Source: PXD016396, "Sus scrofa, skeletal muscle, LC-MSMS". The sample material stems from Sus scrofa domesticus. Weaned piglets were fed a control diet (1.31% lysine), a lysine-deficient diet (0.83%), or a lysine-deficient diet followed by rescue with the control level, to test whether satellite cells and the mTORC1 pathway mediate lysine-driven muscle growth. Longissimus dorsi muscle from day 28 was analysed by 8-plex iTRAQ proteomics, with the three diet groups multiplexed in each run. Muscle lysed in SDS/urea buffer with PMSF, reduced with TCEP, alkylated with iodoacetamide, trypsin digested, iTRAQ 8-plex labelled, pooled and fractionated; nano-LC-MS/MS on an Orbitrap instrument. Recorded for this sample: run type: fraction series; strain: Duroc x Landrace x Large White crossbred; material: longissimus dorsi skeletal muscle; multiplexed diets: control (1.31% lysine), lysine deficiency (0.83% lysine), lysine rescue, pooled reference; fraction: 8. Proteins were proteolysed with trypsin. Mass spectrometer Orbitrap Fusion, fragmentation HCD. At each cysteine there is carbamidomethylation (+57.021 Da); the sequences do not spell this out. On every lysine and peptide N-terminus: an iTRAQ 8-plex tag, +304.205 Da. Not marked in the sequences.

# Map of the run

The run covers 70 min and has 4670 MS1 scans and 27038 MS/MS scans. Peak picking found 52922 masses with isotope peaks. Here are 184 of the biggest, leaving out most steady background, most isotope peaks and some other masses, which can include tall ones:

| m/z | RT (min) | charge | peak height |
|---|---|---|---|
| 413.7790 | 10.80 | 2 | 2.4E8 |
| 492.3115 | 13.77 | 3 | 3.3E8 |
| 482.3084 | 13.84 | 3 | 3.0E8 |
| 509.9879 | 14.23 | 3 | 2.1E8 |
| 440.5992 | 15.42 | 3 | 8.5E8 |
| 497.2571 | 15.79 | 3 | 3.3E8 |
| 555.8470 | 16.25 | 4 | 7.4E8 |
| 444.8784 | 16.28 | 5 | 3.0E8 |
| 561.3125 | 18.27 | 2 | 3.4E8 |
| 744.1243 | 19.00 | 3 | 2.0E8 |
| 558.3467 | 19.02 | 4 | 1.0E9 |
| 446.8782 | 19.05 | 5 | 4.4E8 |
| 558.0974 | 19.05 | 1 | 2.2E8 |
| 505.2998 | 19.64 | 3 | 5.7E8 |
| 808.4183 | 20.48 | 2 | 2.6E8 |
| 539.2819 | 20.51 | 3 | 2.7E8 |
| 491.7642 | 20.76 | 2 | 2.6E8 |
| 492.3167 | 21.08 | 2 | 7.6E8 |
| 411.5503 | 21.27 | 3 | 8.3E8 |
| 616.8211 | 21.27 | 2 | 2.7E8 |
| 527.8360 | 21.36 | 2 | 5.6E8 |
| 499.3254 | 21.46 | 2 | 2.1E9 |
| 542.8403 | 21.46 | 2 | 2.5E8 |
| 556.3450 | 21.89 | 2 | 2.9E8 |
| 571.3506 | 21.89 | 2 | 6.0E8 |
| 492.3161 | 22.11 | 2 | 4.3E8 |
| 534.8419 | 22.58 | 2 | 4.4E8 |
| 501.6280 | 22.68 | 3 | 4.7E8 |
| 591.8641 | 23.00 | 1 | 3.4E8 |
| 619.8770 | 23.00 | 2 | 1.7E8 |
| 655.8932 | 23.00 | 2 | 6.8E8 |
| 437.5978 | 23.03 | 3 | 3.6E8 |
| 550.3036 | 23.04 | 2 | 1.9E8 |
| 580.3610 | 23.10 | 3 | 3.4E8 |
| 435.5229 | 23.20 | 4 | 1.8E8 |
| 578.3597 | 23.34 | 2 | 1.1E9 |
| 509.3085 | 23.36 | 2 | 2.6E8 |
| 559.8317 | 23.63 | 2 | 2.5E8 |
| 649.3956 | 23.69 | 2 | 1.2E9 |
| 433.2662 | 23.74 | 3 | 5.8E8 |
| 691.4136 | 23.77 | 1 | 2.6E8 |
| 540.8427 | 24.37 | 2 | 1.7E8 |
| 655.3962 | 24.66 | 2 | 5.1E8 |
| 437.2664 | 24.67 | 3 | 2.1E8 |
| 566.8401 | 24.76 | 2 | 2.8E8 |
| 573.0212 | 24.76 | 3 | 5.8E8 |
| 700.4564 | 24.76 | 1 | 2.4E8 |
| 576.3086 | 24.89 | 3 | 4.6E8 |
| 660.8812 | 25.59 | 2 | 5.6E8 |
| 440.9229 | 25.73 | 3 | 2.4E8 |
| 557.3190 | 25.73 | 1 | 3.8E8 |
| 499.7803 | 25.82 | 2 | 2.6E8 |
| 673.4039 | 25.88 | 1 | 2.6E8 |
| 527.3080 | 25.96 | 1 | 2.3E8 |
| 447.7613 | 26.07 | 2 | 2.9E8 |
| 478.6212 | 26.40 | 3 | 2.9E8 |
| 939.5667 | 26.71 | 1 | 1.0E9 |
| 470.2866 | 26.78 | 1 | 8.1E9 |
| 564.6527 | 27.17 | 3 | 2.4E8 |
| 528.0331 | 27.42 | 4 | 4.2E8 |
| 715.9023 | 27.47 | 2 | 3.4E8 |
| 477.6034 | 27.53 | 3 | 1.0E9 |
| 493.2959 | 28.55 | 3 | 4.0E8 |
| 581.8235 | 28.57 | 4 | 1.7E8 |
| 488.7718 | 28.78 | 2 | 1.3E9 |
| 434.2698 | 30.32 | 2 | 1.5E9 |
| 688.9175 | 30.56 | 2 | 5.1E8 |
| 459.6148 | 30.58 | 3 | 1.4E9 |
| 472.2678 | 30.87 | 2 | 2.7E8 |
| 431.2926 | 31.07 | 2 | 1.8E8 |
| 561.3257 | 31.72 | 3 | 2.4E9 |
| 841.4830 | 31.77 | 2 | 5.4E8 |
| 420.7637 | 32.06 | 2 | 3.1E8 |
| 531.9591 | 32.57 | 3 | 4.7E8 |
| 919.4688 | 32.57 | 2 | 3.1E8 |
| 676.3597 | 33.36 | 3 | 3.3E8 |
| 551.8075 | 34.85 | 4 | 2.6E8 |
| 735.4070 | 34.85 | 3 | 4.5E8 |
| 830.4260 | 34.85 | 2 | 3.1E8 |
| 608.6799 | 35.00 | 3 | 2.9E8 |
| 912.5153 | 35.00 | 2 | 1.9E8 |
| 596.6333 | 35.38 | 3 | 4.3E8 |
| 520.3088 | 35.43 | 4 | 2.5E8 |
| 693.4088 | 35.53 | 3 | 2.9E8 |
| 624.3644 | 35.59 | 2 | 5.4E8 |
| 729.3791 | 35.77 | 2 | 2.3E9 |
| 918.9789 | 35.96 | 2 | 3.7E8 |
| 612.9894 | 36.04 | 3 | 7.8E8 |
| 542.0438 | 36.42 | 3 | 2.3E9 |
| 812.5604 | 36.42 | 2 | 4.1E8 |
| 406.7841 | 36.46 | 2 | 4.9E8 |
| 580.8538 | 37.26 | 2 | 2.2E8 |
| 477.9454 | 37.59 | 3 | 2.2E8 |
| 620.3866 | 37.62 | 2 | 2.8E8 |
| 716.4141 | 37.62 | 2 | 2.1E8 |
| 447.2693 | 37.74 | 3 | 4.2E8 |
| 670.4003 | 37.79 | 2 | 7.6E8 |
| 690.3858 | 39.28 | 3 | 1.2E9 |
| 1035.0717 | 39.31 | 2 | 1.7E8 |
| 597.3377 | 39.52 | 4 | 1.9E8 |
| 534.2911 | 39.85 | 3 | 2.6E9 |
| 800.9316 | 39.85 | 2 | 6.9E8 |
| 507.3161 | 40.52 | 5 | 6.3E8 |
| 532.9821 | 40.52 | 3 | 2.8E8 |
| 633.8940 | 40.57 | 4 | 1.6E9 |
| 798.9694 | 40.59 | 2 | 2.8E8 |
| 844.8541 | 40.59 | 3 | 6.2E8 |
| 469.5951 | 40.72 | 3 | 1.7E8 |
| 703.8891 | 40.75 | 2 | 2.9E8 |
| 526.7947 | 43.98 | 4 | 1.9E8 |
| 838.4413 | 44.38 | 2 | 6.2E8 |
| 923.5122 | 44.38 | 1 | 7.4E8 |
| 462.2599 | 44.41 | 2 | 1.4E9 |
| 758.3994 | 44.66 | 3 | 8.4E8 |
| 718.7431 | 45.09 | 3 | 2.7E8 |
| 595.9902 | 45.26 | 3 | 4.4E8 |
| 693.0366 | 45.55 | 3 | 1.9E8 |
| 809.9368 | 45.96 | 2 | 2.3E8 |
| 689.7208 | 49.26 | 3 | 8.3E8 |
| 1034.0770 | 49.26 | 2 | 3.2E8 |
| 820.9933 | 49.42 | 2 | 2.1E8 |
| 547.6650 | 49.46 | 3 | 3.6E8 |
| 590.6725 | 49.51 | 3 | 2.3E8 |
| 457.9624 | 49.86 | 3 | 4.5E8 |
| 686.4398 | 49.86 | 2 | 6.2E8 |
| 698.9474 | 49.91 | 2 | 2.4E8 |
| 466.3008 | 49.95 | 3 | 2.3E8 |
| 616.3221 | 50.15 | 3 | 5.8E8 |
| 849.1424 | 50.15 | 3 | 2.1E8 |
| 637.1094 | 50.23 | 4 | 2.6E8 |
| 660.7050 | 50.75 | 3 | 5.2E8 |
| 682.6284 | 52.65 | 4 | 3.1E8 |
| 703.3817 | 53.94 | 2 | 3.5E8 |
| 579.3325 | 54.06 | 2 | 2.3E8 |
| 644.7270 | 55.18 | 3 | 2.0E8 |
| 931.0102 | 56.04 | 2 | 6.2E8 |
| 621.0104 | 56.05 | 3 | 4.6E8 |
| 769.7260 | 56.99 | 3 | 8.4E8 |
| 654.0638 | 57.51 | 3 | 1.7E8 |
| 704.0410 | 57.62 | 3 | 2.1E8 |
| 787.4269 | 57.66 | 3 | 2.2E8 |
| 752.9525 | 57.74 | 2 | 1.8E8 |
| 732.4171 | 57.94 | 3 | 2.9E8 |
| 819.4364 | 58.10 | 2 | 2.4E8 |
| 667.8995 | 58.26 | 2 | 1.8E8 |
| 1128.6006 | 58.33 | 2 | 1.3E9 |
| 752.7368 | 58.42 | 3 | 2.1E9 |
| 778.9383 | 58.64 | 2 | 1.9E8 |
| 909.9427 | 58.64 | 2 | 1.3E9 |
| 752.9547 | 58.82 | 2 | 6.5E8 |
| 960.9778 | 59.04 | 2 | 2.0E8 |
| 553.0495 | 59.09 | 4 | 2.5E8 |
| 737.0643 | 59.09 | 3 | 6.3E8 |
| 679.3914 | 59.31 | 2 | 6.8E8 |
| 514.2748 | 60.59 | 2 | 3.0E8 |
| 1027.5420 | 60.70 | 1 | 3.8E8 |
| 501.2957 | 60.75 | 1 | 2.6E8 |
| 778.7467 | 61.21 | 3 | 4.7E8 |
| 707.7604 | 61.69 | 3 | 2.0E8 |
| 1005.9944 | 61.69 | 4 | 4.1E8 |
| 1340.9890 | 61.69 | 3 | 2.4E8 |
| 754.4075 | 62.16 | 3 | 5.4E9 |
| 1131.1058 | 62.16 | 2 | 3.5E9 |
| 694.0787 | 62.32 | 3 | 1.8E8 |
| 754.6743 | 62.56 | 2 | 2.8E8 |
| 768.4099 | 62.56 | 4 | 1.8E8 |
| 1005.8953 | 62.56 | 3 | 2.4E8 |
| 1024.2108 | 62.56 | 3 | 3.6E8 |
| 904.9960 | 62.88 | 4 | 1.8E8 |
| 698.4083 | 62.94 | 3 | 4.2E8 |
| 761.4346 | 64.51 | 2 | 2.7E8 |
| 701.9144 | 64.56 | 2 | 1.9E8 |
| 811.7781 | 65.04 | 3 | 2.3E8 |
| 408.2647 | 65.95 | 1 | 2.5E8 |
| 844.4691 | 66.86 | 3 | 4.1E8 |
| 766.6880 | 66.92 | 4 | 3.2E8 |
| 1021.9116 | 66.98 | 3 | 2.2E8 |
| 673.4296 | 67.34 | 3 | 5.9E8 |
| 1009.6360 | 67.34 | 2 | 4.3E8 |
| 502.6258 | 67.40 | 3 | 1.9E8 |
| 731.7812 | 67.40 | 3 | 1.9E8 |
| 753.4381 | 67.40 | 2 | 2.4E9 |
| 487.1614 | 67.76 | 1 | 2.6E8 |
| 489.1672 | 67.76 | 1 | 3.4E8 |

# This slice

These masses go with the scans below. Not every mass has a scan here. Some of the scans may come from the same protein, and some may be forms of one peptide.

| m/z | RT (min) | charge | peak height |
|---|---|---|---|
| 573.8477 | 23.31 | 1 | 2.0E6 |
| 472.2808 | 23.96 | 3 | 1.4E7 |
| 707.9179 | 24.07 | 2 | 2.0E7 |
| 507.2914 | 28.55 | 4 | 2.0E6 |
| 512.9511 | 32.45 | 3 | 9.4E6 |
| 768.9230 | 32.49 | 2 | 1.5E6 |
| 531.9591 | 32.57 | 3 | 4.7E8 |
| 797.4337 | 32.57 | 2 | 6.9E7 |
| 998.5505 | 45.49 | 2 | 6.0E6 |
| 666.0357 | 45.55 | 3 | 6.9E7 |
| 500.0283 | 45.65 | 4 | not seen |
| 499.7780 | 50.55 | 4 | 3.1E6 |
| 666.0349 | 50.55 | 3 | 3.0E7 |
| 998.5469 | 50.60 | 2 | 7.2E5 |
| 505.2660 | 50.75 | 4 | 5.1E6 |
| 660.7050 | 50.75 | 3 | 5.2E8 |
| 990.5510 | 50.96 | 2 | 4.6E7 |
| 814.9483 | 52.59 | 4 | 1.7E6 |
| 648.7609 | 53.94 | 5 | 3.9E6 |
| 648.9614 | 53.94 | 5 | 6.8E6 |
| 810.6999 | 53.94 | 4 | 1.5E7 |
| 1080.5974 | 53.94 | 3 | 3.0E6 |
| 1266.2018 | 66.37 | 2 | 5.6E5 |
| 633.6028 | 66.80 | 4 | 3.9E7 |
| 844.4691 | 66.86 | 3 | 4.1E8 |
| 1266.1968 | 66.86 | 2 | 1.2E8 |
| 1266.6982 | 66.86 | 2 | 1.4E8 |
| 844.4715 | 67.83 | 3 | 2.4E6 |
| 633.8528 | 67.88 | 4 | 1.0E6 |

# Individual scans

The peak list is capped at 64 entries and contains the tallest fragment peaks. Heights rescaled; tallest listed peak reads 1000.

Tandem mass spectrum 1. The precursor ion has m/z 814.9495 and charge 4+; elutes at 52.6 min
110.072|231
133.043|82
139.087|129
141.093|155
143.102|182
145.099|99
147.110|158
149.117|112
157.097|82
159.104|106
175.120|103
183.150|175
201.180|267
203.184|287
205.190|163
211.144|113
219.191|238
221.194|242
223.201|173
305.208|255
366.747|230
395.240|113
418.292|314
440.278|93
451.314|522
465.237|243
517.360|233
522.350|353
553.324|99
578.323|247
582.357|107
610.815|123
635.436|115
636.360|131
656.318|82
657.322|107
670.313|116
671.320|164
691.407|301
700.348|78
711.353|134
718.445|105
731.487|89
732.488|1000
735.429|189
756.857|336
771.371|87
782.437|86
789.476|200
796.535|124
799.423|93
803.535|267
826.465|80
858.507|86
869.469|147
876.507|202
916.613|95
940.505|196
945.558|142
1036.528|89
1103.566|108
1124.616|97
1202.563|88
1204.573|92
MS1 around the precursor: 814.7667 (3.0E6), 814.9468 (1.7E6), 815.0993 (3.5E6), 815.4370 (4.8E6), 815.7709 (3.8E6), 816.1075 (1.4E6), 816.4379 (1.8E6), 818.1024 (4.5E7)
Peptide call: CIIPNETKSPGVIDNPLVM[Oxidation]HQLR via the M+1 peak (good)
Source protein: Myosin-7 (MYH7, P79293)
Fragment ions: y1 = 175.120; y4 = 553.324; y5 = 700.348; y6 = 799.423; b1 = 465.237; b2 = 578.323; b3 = 691.407; b9++ = 826.465; y8-CH4SO = 945.558; y10-H2O++ = 610.815; imm H = 110.072; imm C(cam) = 133.043

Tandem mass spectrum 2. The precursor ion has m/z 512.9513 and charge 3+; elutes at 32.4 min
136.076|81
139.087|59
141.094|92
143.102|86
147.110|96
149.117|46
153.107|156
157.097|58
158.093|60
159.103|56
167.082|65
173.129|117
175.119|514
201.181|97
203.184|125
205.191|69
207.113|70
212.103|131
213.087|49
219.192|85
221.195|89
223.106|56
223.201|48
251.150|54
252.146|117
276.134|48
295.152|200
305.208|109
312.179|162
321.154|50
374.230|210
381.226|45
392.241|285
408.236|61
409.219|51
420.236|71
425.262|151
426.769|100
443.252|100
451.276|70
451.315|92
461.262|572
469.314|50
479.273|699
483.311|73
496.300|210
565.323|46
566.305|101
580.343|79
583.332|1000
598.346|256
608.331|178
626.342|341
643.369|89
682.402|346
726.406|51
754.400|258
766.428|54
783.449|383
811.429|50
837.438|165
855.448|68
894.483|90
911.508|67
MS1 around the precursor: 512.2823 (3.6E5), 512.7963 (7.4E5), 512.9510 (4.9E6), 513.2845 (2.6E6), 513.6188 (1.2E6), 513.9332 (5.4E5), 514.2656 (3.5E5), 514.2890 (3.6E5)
Peptide call: SSFQTVSALHR (firm)
Source protein: Myosin-7 (MYH7, P79293)
Fragment ions: y1 = 175.119; y2 = 312.179; y3 = 425.262; y4 = 496.300; y5 = 583.332; y6 = 682.402; y7 = 783.449; y8 = 911.508; b1 = 392.241; b2 = 479.273; b3 = 626.342; b4 = 754.400; b5 = 855.448; y1-NH3 = 158.093; y2-NH3 = 295.152; y3-NH3 = 408.236; y5-H2O = 565.323; y5-NH3 = 566.305; y7-NH3 = 766.428; y8-NH3 = 894.483; b2-H2O = 461.262; b3-H2O = 608.331; b5-H2O = 837.438; a3 = 598.346; a4 = 726.406; LH internal = 251.150; FQ internal = 276.134; SALH internal = 409.219

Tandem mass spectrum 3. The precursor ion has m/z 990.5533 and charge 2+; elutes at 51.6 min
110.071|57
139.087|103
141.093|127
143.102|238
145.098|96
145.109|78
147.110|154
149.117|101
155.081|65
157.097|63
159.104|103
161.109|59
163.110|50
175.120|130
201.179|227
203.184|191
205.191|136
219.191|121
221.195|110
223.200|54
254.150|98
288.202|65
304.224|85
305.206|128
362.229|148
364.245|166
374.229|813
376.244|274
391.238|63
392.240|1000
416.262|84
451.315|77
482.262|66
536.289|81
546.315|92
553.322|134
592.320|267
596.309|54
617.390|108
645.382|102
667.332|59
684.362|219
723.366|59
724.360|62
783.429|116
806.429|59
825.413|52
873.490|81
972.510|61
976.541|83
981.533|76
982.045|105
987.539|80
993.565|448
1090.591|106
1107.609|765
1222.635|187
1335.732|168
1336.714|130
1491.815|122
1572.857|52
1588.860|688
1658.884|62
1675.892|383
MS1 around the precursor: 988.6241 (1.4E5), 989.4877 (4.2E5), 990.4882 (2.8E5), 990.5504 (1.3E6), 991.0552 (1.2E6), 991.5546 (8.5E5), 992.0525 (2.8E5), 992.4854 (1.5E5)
Peptide call: SPGVIDNPLVMHQLR (firm)
Source protein: Myosin-7 (MYH7, P79293)
Fragment ions: y1 = 175.120; y2 = 288.202; y3 = 416.262; y4 = 553.322; y5 = 684.362; y6 = 783.429; y8 = 993.565; y9 = 1107.609; y10 = 1222.635; y11 = 1335.732; y13 = 1491.815; y14 = 1588.860; b1 = 392.240; b3 = 546.315; b4 = 645.382; b6 = 873.490; b7 = 987.539; y4-NH3 = 536.289; y5-NH3 = 667.332; y8-NH3 = 976.541; y9-NH3 = 1090.591; b13-NH3 = 1675.892; a1 = 364.245; a4 = 617.390; precursor-H2O++ = 981.533; precursor-NH3++ = 982.045; PG internal = 155.081; GV internal = 157.097; PGV internal = 254.150; PGVID internal = 482.262; imm H = 110.071

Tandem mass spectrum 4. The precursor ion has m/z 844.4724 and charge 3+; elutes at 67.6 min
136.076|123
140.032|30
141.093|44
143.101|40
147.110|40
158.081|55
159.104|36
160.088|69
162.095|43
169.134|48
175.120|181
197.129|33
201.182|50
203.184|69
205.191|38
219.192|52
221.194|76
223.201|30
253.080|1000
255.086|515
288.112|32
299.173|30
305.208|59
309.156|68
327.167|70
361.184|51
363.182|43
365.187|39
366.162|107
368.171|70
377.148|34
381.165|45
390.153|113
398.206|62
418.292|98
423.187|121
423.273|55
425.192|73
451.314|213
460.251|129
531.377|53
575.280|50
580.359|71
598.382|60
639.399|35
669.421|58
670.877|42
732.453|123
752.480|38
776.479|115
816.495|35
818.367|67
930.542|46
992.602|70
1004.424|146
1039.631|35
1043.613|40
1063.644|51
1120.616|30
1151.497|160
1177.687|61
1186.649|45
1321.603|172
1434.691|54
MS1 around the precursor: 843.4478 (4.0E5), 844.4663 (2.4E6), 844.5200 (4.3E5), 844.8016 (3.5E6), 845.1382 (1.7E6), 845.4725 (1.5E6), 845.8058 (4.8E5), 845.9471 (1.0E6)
Peptide call: LLSNLFANYAGADTPVEK (firm)
Source protein: Myosin-7 (MYH7, P79293)
Fragment ions: y1 = 451.314; y2 = 580.359; y4 = 776.479; y8 = 1120.616; b1 = 418.292; b2 = 531.377; b4 = 732.453; b6 = 992.602; b7 = 1063.644; b8 = 1177.687; imm Y = 136.076

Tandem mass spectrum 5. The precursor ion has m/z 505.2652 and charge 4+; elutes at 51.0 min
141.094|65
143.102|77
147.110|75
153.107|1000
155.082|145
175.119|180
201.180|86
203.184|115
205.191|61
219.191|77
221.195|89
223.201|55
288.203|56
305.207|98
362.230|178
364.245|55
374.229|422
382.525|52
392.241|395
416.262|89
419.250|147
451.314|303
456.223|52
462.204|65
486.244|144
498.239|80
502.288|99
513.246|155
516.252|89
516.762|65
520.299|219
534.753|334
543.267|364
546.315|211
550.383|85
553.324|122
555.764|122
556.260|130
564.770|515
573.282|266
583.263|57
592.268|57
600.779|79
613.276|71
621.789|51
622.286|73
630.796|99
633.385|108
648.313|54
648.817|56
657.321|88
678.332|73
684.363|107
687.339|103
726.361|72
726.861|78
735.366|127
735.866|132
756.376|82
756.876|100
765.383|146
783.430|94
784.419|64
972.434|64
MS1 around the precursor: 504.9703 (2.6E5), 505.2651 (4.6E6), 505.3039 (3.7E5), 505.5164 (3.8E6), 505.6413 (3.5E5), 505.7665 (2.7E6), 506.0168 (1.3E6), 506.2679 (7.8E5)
Peptide call: no peptide assigned

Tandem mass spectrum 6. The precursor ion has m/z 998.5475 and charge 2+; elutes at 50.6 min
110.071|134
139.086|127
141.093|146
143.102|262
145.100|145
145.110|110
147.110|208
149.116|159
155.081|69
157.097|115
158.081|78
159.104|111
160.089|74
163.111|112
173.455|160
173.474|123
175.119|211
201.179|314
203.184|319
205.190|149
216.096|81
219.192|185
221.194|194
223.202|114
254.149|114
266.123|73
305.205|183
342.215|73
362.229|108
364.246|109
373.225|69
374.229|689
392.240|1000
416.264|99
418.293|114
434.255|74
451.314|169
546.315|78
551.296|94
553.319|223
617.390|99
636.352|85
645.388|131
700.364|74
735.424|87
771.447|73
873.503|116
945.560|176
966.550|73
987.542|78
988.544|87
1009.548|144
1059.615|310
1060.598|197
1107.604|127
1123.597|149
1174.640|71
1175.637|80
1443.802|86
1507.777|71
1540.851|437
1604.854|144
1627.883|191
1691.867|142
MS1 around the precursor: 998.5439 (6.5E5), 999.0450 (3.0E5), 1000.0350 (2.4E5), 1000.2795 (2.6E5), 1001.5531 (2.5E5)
Against scan 3, the neutral mass is about 15.99 Da heavier. Recurring here: that scan's b1, b3, b4, b6, b7, y1, y3 and y4. Moved by the same mass: that scan's y5 to 700.364, y8 to 1009.548, y9 to 1123.597, y13 to 1507.777, y14 to 1604.854.
Peptide call: SPGVIDNPLVM[Oxidation]HQLR (firm)
Source protein: Myosin-7 (MYH7, P79293)
Fragment ions: y1 = 175.119; y3 = 416.264; y4 = 553.319; y5 = 700.364; y8 = 1009.548; y9 = 1123.597; y13 = 1507.777; y14 = 1604.854; b1 = 392.240; b3 = 546.315; b4 = 645.388; b6 = 873.503; b7 = 987.542; b11 = 1443.802; y5-CH4SO = 636.352; y6-CH4SO = 735.424; y8-CH4SO = 945.560; y10-CH4SO = 1174.640; y14-CH4SO = 1540.851; b13-NH3 = 1691.867; a1 = 364.246; a4 = 617.390; precursor-CH4SO++ = 966.550; PGV internal = 254.149; imm H = 110.071; b7 isotope = 988.544; y10-CH4SO isotope = 1175.637

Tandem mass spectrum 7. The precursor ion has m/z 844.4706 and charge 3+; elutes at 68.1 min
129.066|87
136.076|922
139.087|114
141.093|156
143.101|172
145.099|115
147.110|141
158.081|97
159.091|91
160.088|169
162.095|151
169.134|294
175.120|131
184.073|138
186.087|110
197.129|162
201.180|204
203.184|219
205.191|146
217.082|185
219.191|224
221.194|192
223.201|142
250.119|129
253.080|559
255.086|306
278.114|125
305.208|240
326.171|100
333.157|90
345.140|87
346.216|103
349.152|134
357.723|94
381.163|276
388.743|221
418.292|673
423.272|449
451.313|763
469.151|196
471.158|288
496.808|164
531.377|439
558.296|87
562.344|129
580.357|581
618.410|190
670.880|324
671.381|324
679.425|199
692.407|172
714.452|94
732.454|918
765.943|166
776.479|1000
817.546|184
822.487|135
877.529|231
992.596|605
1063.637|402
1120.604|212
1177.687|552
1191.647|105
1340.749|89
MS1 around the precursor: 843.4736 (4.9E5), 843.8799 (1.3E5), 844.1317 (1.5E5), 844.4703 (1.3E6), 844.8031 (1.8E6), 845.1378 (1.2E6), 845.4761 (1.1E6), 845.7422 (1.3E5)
The same precursor as scan 4 and at about the same time. Recurring here: that scan's b4, b6, b7, b8, y1, y2, y4 and y8.
Peptide call: LLSNLFANYAGADTPVEK (firm)
Source protein: Myosin-7 (MYH7, P79293)
Fragment ions: y1 = 451.313; y2 = 580.357; y3 = 679.425; y4 = 776.479; y4++ = 388.743; y5 = 877.529; y8 = 1120.604; y9 = 1191.647; b1 = 418.292; b2 = 531.377; b3 = 618.410; b4 = 732.454; b6 = 992.596; b7 = 1063.637; b8 = 1177.687; b9 = 1340.749; y2-H2O = 562.344; b4-H2O = 714.452; AG internal = 129.066; PV-CO internal = 169.134; AN internal = 186.087; PV internal = 197.129; DT internal = 217.082; NY-CO internal = 250.119; NY internal = 278.114; PVE internal = 326.171; FAN internal = 333.157; GADT internal = 345.140; imm Y = 136.076

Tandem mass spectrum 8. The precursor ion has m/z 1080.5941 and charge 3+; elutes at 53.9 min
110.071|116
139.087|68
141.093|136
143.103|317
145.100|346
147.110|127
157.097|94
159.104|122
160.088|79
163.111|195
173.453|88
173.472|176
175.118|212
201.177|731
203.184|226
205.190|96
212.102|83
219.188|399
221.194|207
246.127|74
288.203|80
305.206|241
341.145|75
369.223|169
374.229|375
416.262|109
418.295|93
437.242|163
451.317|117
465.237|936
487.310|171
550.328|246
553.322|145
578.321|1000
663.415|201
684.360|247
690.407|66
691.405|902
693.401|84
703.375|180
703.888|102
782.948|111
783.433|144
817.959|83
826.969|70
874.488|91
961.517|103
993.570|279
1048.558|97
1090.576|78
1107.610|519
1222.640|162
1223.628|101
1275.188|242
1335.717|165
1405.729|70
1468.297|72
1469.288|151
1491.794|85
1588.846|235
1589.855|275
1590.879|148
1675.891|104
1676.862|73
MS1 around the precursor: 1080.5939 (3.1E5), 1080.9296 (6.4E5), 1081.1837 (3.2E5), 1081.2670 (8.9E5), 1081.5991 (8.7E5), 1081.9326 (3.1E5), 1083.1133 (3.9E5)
Compared with scan 3, the neutral mass is about 1259.67 Da heavier. Recurring here: that scan's y5, y6, y8, y9, y10, y11, y13 and y14.
Peptide call: CIIPNETKSPGVIDNPLVMHQLR (firm)
Source protein: Myosin-7 (MYH7, P79293)
Fragment ions: y1 = 175.118; y2 = 288.203; y3 = 416.262; y4 = 553.322; y5 = 684.360; y6 = 783.433; y8 = 993.570; y9 = 1107.610; y10 = 1222.640; y11 = 1335.717; y13 = 1491.794; y14 = 1588.846; y15 = 1675.891; y20++ = 1275.188; b1 = 465.237; b2 = 578.321; b3 = 691.405; b8++ = 782.948; y9-NH3 = 1090.576; b9-NH3++ = 817.959; b21-NH3++ = 1468.297; a1 = 437.242; a2 = 550.328; a3 = 663.415; GV internal = 157.097; PN internal = 212.102; PNE internal = 341.145; PNETK internal = 874.488; imm H = 110.071; y14 isotope = 1589.855

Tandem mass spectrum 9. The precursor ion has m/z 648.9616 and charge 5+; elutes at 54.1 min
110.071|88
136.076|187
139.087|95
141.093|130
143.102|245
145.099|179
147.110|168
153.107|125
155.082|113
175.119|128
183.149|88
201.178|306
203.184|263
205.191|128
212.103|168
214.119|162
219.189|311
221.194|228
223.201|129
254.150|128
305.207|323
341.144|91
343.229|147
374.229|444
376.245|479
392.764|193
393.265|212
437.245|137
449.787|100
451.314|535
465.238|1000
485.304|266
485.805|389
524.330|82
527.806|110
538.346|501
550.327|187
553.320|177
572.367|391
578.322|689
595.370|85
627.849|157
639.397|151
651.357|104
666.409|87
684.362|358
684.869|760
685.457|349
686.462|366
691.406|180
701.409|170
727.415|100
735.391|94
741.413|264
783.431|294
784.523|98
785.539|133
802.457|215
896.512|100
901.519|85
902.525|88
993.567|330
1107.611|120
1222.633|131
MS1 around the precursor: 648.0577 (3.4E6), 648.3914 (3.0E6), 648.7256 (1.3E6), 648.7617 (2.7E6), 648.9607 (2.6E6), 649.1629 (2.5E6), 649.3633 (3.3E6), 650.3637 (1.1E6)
Peptide call: CIIPNETKSPGVIDNPLVMHQLR via the M+1 peak (good)
Source protein: Myosin-7 (MYH7, P79293)
Fragment ions: y1 = 175.119; y4 = 553.320; y5 = 684.362; y6 = 783.431; y7 = 896.512; y8 = 993.567; y9 = 1107.611; y10 = 1222.633; b1 = 465.238; b2 = 578.322; b3 = 691.406; a1 = 437.245; a2 = 550.327; PGV internal = 254.150; PNE internal = 341.144; imm H = 110.071

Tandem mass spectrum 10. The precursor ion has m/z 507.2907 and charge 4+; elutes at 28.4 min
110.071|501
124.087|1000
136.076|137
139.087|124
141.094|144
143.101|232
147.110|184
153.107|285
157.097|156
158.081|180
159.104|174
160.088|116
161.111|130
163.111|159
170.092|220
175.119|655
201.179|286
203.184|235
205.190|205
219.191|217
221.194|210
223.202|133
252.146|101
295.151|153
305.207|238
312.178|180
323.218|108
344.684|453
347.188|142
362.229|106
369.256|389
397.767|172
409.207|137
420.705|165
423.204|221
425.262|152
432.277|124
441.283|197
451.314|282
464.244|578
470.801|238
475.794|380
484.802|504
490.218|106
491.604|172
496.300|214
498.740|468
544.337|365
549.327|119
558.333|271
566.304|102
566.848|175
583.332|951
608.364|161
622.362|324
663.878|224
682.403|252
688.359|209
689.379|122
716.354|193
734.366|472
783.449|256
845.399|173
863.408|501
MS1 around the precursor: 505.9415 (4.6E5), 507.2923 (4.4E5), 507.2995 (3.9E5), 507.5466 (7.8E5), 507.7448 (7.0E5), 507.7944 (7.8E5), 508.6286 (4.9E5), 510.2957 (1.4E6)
Against scan 2, the neutral mass is about 489.30 Da heavier. The peaks in common include that scan's y1, y2, y3, y4, y5, y6 and y7.
Peptide call: KGSSFQTVSALHR (firm)
Source protein: Myosin-7 (MYH7, P79293)
Fragment ions: y1 = 175.119; y2 = 312.178; y3 = 425.262; y4 = 496.300; y5 = 583.332; y6 = 682.403; y7 = 783.449; b1++ = 369.256; b2++ = 397.767; b3++ = 441.283; b4++ = 484.802; b5++ = 558.333; b6++ = 622.362; y2-NH3 = 295.151; y5-NH3 = 566.304; b3-H2O++ = 432.277; b4-H2O++ = 475.794; b5-H2O++ = 549.327; b7-H2O++ = 663.878; imm H = 110.071

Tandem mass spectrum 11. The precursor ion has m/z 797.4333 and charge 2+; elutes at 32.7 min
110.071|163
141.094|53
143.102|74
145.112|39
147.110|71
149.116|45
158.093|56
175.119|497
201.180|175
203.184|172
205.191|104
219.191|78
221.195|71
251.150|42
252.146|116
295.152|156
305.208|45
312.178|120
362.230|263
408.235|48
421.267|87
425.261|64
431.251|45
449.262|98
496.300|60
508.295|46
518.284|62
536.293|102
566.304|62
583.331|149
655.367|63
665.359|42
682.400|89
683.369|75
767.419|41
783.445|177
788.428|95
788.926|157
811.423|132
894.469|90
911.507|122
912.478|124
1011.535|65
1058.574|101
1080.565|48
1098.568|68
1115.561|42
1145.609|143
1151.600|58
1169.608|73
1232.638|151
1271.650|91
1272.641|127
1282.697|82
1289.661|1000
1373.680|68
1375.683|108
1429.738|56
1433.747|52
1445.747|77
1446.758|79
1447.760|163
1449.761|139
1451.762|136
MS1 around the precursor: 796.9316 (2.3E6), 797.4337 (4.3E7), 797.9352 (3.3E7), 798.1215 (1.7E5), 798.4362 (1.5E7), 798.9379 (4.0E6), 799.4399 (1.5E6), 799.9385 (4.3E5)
Against scan 2, this peptide measures about 57.02 Da heavier. Shared peaks include scan 2's y1, y2, y3, y4, y5, y6, y7 and y8. Moved by the same mass: scan 2's b1 to 449.262 (b2 here), b2 to 536.293 (b3 here), b3 to 683.369 (b4 here), b4 to 811.423 (b5 here), b5 to 912.478 (b6 here).
Peptide call: GSSFQTVSALHR (firm)
Source protein: Myosin-7 (MYH7, P79293)
Fragment ions: y1 = 175.119; y2 = 312.178; y3 = 425.261; y4 = 496.300; y5 = 583.331; y6 = 682.400; y7 = 783.445; y8 = 911.507; y9 = 1058.574; y10 = 1145.609; y11 = 1232.638; b1 = 362.230; b2 = 449.262; b3 = 536.293; b4 = 683.369; b5 = 811.423; b6 = 912.478; b7 = 1011.535; b8 = 1098.568; b9 = 1169.608; b10 = 1282.697; y1-NH3 = 158.093; y2-NH3 = 295.152; y3-NH3 = 408.235; y5-NH3 = 566.304; b2-H2O = 431.251; b3-H2O = 518.284; b4-H2O = 665.359; b6-H2O = 894.469; b8-H2O = 1080.565; b9-H2O = 1151.600; a2 = 421.267; a3 = 508.295; precursor-H2O++ = 788.428; precursor-NH3++ = 788.926; LH internal = 251.150; imm H = 110.071

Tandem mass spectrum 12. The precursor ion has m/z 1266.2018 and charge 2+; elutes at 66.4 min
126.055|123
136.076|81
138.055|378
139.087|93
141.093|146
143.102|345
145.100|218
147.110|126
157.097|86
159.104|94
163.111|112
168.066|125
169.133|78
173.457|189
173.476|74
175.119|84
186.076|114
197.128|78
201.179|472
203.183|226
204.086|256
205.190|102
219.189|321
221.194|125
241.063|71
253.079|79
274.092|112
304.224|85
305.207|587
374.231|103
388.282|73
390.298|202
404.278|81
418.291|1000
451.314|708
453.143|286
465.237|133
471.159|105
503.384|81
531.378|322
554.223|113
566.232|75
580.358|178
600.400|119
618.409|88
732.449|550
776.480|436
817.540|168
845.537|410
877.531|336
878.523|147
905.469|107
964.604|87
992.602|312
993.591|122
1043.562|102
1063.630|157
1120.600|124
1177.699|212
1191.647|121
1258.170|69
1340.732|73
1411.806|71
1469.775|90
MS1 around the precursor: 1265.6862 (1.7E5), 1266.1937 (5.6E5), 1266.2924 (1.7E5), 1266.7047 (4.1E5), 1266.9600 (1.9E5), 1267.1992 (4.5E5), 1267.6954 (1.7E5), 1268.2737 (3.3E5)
The same neutral mass as scan 7, at another charge, but 2 min earlier. Shared peaks include that scan's b8, b9, y1, y2, y4, y5, y8 and y9.
Peptide call: LLSNLFANYAGADTPVEK (firm)
Source protein: Myosin-7 (MYH7, P79293)
Fragment ions: y1 = 451.314; y2 = 580.358; y4 = 776.480; y5 = 877.531; y8 = 1120.600; y9 = 1191.647; b1 = 418.291; b2 = 531.378; b3 = 618.409; b4 = 732.449; b5 = 845.537; b6 = 992.602; b7 = 1063.630; b8 = 1177.699; b9 = 1340.732; b10 = 1411.806; b3-H2O = 600.400; a1 = 390.298; a2 = 503.384; a5 = 817.540; a6 = 964.604; PV-CO internal = 169.133; PV internal = 197.128; imm Y = 136.076

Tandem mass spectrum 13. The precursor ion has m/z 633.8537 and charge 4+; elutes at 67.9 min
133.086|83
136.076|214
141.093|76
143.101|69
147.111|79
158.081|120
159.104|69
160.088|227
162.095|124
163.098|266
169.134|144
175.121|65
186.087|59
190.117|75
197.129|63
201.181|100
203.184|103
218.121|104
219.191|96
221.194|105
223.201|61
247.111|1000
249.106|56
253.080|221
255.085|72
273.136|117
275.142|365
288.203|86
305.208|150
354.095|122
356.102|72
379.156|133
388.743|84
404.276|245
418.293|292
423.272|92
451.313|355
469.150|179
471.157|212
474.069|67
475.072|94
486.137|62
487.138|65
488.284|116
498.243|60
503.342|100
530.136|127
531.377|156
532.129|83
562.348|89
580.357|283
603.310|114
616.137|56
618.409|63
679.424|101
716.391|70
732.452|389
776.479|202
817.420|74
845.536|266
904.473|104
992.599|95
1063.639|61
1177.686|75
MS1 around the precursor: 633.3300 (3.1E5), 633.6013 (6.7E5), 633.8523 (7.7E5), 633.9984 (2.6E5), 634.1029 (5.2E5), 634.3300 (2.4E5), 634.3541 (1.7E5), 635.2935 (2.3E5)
Peptide call: LLSNLFANYAGADTPVEK via the M+1 peak (firm)
Source protein: Myosin-7 (MYH7, P79293)
Fragment ions: y1 = 451.313; y2 = 580.357; y3 = 679.424; y4 = 776.479; y4++ = 388.743; b1 = 418.293; b2 = 531.377; b3 = 618.409; b4 = 732.452; b5 = 845.536; b6 = 992.599; b7 = 1063.639; b8 = 1177.686; y2-H2O = 562.348; imm Y = 136.076

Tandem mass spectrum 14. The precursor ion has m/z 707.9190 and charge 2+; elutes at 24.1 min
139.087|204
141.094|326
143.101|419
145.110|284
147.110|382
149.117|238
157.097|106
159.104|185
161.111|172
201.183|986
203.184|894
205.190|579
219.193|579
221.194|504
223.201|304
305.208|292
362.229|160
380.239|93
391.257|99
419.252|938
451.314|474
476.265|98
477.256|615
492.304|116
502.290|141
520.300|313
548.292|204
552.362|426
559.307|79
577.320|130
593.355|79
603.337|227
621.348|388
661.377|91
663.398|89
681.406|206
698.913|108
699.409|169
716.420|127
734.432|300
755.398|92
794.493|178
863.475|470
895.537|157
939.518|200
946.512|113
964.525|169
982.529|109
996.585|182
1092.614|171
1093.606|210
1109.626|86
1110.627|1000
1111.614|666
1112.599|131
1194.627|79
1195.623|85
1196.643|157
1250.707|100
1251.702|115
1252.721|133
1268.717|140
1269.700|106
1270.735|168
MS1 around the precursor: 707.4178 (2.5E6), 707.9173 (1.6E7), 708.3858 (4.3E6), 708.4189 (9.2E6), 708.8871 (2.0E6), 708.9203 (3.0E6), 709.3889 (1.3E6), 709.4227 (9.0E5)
Peptide call: NTTLETK (firm)
Source protein: Myosin-7 (MYH7, P79293)
Fragment ions: y1 = 451.314; y2 = 552.362; y3 = 681.406; y4 = 794.493; y5 = 895.537; y6 = 996.585; b1 = 419.252; b2 = 520.300; b3 = 621.348; b4 = 734.432; b5 = 863.475; b6 = 964.525; y3-H2O = 663.398; b2-H2O = 502.290; b3-H2O = 603.337; b4-H2O = 716.420; b6-H2O = 946.512; a1 = 391.257; a2 = 492.304; a3 = 593.355; precursor-H2O++ = 698.913; precursor-NH3++ = 699.409

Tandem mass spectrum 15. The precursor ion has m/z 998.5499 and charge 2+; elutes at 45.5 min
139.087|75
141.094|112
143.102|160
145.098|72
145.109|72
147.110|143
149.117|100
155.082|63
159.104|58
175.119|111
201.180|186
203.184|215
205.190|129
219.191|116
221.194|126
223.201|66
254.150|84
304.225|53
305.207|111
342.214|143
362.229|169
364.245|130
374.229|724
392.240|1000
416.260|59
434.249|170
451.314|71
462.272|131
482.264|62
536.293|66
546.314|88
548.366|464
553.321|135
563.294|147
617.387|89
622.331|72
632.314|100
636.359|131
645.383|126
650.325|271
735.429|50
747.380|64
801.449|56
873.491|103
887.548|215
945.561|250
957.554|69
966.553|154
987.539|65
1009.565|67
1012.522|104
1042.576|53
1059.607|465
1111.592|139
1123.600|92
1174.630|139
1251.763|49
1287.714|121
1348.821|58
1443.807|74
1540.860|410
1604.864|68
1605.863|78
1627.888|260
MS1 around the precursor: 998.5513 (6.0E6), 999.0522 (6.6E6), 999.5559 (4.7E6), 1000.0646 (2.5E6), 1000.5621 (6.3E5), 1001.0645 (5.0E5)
The same precursor as scan 6, but 5 min earlier. The peaks in common include scan 6's b7, b11, y1, y3, y4, y8, y9 and y14.
Peptide call: SPGVIDNPLVM[Oxidation]HQLR (firm)
Source protein: Myosin-7 (MYH7, P79293)
Fragment ions: y1 = 175.119; y3 = 416.260; y4 = 553.321; y8 = 1009.565; y9 = 1123.600; y14 = 1604.864; b1 = 392.240; b3 = 546.314; b4 = 645.383; b6 = 873.491; b7 = 987.539; b11 = 1443.807; y4-NH3 = 536.293; y5-CH4SO = 636.359; y6-CH4SO = 735.429; y8-CH4SO = 945.561; y9-CH4SO = 1059.607; y10-CH4SO = 1174.630; y11-CH4SO = 1287.714; y14-CH4SO = 1540.860; a1 = 364.245; a4 = 617.387; precursor-CH4SO++ = 966.553; PGV internal = 254.150; y14 isotope = 1605.863

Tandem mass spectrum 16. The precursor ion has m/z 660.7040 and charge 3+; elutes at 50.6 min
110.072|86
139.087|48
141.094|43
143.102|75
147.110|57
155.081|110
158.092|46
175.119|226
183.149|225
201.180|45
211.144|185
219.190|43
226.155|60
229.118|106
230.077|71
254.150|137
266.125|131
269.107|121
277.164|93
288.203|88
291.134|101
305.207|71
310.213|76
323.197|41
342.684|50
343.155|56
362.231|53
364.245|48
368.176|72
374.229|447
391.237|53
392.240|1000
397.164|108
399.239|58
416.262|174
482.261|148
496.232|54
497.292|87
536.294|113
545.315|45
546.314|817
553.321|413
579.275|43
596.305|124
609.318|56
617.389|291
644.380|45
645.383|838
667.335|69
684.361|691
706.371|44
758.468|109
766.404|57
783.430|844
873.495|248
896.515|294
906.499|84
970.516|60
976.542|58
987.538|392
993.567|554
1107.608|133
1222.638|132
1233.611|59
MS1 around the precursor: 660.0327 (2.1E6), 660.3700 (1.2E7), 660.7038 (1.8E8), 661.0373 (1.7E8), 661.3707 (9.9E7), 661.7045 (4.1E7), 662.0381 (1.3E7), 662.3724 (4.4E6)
The same neutral mass as scan 3, at another charge. Recurring here: that scan's y2, y3, y4, y5, y6, y8, y9 and y10.
Peptide call: SPGVIDNPLVMHQLR (firm)
Source protein: Myosin-7 (MYH7, P79293)
Fragment ions: y1 = 175.119; y2 = 288.203; y3 = 416.262; y4 = 553.321; y4++ = 277.164; y5 = 684.361; y5++ = 342.684; y6 = 783.430; y7 = 896.515; y8 = 993.567; y8++ = 497.292; y9 = 1107.608; y10 = 1222.638; b3 = 546.314; b4 = 645.383; b5 = 758.468; b6 = 873.495; b7 = 987.538; y1-NH3 = 158.092; y3-NH3 = 399.239; y4-NH3 = 536.294; y5-NH3 = 667.335; y6-NH3 = 766.404; y8-NH3 = 976.542; b7-NH3 = 970.516; a4 = 617.389; PG internal = 155.081; PL-CO internal = 183.149; PL internal = 211.144; ID internal = 229.118; DN internal = 230.077; PGV internal = 254.150; HQ internal = 266.125; MH internal = 269.107; PLV internal = 310.213; VMH internal = 368.176; MHQ internal = 397.164; PGVID internal = 482.261; VMHQ internal = 496.232; PGVIDN internal = 596.305; PLVMHQ internal = 706.371; imm H = 110.072

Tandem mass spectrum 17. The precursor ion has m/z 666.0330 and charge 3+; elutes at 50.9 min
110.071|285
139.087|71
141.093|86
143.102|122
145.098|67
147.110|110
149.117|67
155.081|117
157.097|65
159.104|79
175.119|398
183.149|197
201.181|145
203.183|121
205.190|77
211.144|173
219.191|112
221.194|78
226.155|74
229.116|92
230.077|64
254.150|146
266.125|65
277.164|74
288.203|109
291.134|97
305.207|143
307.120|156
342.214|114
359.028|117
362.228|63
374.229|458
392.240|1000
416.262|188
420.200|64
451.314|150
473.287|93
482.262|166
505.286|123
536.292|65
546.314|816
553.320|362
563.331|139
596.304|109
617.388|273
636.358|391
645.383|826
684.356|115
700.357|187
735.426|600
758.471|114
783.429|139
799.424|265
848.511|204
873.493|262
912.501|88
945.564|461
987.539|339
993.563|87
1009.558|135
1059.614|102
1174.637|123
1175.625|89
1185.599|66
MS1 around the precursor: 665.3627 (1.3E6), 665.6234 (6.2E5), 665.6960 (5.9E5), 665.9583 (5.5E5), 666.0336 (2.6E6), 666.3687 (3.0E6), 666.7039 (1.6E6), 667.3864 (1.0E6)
Same neutral mass as scan 6, in a different charge state and at about the same time. Recurring here: scan 6's b4, b6, b7, y1, y3, y4, y5 and y8.
Peptide call: SPGVIDNPLVM[Oxidation]HQLR (firm)
Source protein: Myosin-7 (MYH7, P79293)
Fragment ions: y1 = 175.119; y2 = 288.203; y3 = 416.262; y4 = 553.320; y4++ = 277.164; y5 = 700.357; y6 = 799.424; y7 = 912.501; y8 = 1009.558; y8++ = 505.286; b1 = 392.240; b3 = 546.314; b4 = 645.383; b5 = 758.471; b6 = 873.493; b7 = 987.539; y4-NH3 = 536.292; y5-CH4SO = 636.358; y6-CH4SO = 735.426; y7-CH4SO = 848.511; y8-CH4SO = 945.564; y8-CH4SO++ = 473.287; y10-CH4SO = 1174.637; a4 = 617.388; PG internal = 155.081; GV internal = 157.097; PL-CO internal = 183.149; PL internal = 211.144; ID internal = 229.116; DN internal = 230.077; PGV internal = 254.150; HQ internal = 266.125; PGVID internal = 482.262; PGVIDN internal = 596.304; imm H = 110.071

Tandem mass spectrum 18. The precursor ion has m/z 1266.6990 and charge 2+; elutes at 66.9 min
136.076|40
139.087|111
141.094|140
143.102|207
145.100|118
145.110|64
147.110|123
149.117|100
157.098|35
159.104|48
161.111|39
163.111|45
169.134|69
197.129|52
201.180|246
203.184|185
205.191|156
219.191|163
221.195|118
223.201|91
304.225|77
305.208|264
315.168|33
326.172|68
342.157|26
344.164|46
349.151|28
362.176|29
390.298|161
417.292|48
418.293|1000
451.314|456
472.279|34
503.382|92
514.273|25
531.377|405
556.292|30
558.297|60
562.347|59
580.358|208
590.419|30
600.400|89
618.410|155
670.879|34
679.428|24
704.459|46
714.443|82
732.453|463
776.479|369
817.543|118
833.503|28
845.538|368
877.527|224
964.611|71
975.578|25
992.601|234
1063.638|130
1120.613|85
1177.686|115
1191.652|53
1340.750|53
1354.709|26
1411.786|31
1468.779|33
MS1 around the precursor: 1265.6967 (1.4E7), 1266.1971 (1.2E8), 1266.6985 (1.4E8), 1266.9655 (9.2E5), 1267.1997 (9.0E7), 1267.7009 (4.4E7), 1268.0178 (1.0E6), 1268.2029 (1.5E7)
Peptide call: LLSNLFANYAGADTPVEK via the M+1 peak (firm)
Source protein: Myosin-7 (MYH7, P79293)
Fragment ions: y1 = 451.314; y2 = 580.358; y3 = 679.428; y4 = 776.479; y5 = 877.527; y8 = 1120.613; y9 = 1191.652; y10 = 1354.709; b1 = 418.293; b2 = 531.377; b3 = 618.410; b4 = 732.453; b5 = 845.538; b6 = 992.601; b7 = 1063.638; b8 = 1177.686; b9 = 1340.750; b10 = 1411.786; y2-H2O = 562.347; b3-H2O = 600.400; b4-H2O = 714.443; b6-NH3 = 975.578; a1 = 390.298; a2 = 503.382; a3 = 590.419; a4 = 704.459; a5 = 817.543; a6 = 964.611; PV-CO internal = 169.134; PV internal = 197.129; LSN internal = 315.168; PVE internal = 326.172; ANY internal = 349.151; imm Y = 136.076

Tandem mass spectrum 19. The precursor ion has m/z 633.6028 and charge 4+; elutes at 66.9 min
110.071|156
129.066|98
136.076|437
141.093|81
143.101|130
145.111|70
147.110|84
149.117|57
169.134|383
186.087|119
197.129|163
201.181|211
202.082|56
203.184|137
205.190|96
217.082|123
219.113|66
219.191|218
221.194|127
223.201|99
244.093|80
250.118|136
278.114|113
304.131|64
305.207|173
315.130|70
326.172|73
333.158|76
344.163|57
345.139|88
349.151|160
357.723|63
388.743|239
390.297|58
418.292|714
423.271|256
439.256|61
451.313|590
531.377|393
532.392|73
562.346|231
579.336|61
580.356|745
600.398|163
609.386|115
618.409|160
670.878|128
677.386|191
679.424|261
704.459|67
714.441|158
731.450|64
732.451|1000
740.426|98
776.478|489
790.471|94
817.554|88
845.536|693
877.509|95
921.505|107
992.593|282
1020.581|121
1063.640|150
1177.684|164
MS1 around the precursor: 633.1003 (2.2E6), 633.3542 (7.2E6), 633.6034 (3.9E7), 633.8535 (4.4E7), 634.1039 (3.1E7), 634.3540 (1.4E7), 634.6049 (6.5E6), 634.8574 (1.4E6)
Same neutral mass as scan 12, at another charge and at about the same time. Shared peaks include scan 12's b4, b5, b6, b7, b8, y1, y2 and y4.
Peptide call: LLSNLFANYAGADTPVEK (firm)
Source protein: Myosin-7 (MYH7, P79293)
Fragment ions: y1 = 451.313; y2 = 580.356; y3 = 679.424; y4 = 776.478; y4++ = 388.743; b1 = 418.292; b2 = 531.377; b3 = 618.409; b4 = 732.451; b5 = 845.536; b6 = 992.593; b7 = 1063.640; b8 = 1177.684; y2-H2O = 562.346; b3-H2O = 600.398; b4-H2O = 714.441; a1 = 390.297; a4 = 704.459; AG internal = 129.066; PV-CO internal = 169.134; AN internal = 186.087; PV internal = 197.129; SN internal = 202.082; DT internal = 217.082; FA internal = 219.113; GAD internal = 244.093; NY-CO internal = 250.118; NY internal = 278.114; AGAD internal = 315.130; PVE internal = 326.172; GADT internal = 345.139; ANY internal = 349.151; imm Y = 136.076

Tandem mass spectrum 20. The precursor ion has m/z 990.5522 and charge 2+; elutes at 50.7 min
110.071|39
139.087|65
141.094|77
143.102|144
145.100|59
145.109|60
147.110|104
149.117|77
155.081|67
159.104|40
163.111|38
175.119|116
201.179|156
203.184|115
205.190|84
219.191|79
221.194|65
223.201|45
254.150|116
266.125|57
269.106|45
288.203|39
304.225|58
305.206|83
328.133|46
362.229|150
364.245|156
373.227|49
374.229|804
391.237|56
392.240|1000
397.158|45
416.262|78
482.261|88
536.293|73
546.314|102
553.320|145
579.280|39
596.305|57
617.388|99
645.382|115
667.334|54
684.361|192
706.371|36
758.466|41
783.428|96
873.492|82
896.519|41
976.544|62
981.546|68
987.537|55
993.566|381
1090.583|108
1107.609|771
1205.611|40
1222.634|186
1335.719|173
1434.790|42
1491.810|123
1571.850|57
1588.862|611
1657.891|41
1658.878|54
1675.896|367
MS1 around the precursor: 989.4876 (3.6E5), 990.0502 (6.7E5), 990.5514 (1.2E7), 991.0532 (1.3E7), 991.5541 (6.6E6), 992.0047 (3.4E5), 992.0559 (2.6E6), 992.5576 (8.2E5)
The same neutral mass as scan 16, in a different charge state and at about the same time. Shared peaks include scan 16's y3, y4, y5, y6, y7, y8, y9 and y10.
Peptide call: SPGVIDNPLVMHQLR (firm)
Source protein: Myosin-7 (MYH7, P79293)
Fragment ions: y1 = 175.119; y2 = 288.203; y3 = 416.262; y4 = 553.320; y5 = 684.361; y6 = 783.428; y7 = 896.519; y8 = 993.566; y9 = 1107.609; y10 = 1222.634; y11 = 1335.719; y12 = 1434.790; y13 = 1491.810; y14 = 1588.862; b1 = 392.240; b3 = 546.314; b4 = 645.382; b5 = 758.466; b6 = 873.492; b7 = 987.537; y4-NH3 = 536.293; y5-NH3 = 667.334; y8-NH3 = 976.544; y9-NH3 = 1090.583; y10-NH3 = 1205.611; y14-NH3 = 1571.850; a1 = 364.245; a4 = 617.388; precursor-H2O++ = 981.546; PG internal = 155.081; PGV internal = 254.150; HQ internal = 266.125; MH internal = 269.106; PGVID internal = 482.261; PGVIDN internal = 596.305; PLVMHQ internal = 706.371; imm H = 110.071

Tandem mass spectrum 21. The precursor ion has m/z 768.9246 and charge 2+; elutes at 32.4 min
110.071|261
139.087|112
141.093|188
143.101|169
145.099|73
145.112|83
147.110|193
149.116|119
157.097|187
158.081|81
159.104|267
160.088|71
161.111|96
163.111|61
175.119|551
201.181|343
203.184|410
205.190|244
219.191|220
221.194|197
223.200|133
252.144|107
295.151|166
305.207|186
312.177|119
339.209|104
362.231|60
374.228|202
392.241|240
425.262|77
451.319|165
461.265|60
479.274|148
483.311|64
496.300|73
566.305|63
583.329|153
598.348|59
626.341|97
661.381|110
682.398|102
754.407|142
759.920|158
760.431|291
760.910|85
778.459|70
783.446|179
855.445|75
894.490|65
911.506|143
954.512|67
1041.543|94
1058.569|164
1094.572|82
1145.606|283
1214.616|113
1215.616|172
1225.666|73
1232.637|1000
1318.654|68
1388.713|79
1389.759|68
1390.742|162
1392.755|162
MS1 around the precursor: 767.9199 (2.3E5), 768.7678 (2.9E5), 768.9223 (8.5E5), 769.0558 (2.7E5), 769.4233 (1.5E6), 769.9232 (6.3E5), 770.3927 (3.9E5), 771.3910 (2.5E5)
The same neutral mass as scan 2, in a different charge state and at about the same time. The peaks in common include that scan's y1, y2, y3, y4, y5, y6, y7 and y8.
Peptide call: SSFQTVSALHR (firm)
Source protein: Myosin-7 (MYH7, P79293)
Fragment ions: y1 = 175.119; y2 = 312.177; y3 = 425.262; y4 = 496.300; y5 = 583.329; y6 = 682.398; y7 = 783.446; y8 = 911.506; y9 = 1058.569; y10 = 1145.606; b1 = 392.241; b2 = 479.274; b3 = 626.341; b4 = 754.407; b5 = 855.445; b6 = 954.512; b7 = 1041.543; b9 = 1225.666; y2-NH3 = 295.151; y5-NH3 = 566.305; y8-NH3 = 894.490; b2-H2O = 461.265; b8-H2O = 1094.572; a3 = 598.348; precursor-H2O++ = 759.920; imm H = 110.071

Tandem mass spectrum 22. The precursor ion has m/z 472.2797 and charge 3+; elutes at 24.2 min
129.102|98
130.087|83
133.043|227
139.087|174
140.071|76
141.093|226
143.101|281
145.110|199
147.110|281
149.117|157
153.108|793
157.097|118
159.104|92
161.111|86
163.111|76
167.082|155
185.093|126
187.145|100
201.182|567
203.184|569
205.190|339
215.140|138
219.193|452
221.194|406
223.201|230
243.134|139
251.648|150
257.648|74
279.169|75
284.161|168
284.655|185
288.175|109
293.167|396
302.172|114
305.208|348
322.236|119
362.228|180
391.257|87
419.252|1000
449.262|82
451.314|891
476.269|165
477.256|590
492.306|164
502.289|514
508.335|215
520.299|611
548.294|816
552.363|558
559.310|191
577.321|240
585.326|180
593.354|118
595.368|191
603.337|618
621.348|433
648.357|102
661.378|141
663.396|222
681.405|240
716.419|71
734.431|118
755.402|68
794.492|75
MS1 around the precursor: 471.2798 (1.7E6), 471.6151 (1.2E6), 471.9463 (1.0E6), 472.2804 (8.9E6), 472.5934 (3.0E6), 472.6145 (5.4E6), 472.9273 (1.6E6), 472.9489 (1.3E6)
Same neutral mass as scan 14, at another charge and at about the same time. Shared peaks include that scan's b1, b2, b3, b4, y1, y2, y3 and y4.
Peptide call: NTTLETK (firm)
Source protein: Myosin-7 (MYH7, P79293)
Fragment ions: y1 = 451.314; y2 = 552.363; y3 = 681.405; y4 = 794.492; b1 = 419.252; b2 = 520.299; b3 = 621.348; b4 = 734.431; y3-H2O = 663.396; b2-H2O = 502.289; b3-H2O = 603.337; b4-H2O = 716.419; a1 = 391.257; a2 = 492.306; a3 = 593.354; intact tag = 305.208

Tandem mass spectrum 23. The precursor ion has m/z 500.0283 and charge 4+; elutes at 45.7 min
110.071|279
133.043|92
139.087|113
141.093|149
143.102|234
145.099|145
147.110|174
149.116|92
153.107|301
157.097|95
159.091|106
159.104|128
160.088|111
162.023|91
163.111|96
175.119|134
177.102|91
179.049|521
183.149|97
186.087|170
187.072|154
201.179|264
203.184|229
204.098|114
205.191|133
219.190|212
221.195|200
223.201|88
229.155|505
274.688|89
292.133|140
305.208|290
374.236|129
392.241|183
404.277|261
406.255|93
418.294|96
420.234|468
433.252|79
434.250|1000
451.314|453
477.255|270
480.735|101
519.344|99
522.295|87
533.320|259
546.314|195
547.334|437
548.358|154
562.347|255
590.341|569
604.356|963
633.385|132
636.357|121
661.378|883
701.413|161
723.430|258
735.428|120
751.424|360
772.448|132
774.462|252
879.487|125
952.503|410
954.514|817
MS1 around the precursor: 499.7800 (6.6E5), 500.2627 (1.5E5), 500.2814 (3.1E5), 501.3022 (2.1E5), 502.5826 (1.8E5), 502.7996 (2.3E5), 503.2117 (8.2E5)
Peptide call: no reliable match

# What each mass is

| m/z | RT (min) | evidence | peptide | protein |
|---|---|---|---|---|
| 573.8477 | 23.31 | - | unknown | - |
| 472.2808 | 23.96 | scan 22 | NTTLETK | MYH7 |
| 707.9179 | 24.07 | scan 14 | NTTLETK | MYH7 |
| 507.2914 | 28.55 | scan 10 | KGSSFQTVSALHR | MYH7 |
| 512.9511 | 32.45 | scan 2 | SSFQTVSALHR | MYH7 |
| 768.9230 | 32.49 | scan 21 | SSFQTVSALHR | MYH7 |
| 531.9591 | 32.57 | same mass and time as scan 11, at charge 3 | GSSFQTVSALHR | MYH7 |
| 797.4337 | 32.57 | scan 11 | GSSFQTVSALHR | MYH7 |
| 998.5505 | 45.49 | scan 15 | SPGVIDNPLVM[Oxidation]HQLR | MYH7 |
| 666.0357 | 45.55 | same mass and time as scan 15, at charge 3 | SPGVIDNPLVM[Oxidation]HQLR | MYH7 |
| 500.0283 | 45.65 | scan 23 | unknown | - |
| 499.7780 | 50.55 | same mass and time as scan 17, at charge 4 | SPGVIDNPLVM[Oxidation]HQLR | MYH7 |
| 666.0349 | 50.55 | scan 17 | SPGVIDNPLVM[Oxidation]HQLR | MYH7 |
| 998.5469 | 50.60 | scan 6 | SPGVIDNPLVM[Oxidation]HQLR | MYH7 |
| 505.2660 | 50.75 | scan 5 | unknown | - |
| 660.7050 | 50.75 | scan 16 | SPGVIDNPLVMHQLR | MYH7 |
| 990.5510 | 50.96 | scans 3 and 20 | SPGVIDNPLVMHQLR | MYH7 |
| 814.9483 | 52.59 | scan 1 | CIIPNETKSPGVIDNPLVM[Oxidation]HQLR via the M+1 peak | MYH7 |
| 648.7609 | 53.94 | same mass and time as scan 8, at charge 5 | CIIPNETKSPGVIDNPLVMHQLR | MYH7 |
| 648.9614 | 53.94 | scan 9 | CIIPNETKSPGVIDNPLVMHQLR via the M+1 peak | MYH7 |
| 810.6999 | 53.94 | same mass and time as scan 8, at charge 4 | CIIPNETKSPGVIDNPLVMHQLR | MYH7 |
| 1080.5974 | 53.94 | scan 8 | CIIPNETKSPGVIDNPLVMHQLR | MYH7 |
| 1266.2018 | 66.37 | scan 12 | LLSNLFANYAGADTPVEK | MYH7 |
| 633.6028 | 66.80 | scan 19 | LLSNLFANYAGADTPVEK | MYH7 |
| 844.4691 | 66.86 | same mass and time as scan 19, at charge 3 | LLSNLFANYAGADTPVEK | MYH7 |
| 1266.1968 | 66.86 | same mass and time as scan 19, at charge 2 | LLSNLFANYAGADTPVEK | MYH7 |
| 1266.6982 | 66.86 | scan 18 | LLSNLFANYAGADTPVEK via the M+1 peak | MYH7 |
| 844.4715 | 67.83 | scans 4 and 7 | LLSNLFANYAGADTPVEK | MYH7 |
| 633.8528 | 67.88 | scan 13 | LLSNLFANYAGADTPVEK via the M+1 peak | MYH7 |

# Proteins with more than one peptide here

- Scans 1, 2, 3, 4, 6, 7, 8, 9, 10, 11, 12, 13, 14, 15, 16, 17, 18, 19, 20, 21 and 22: 7 peptides of Myosin-7 (MYH7, P79293). These scans cover residues 444-450, 616-633, 640-652 and 672-694 of its 1935 residues.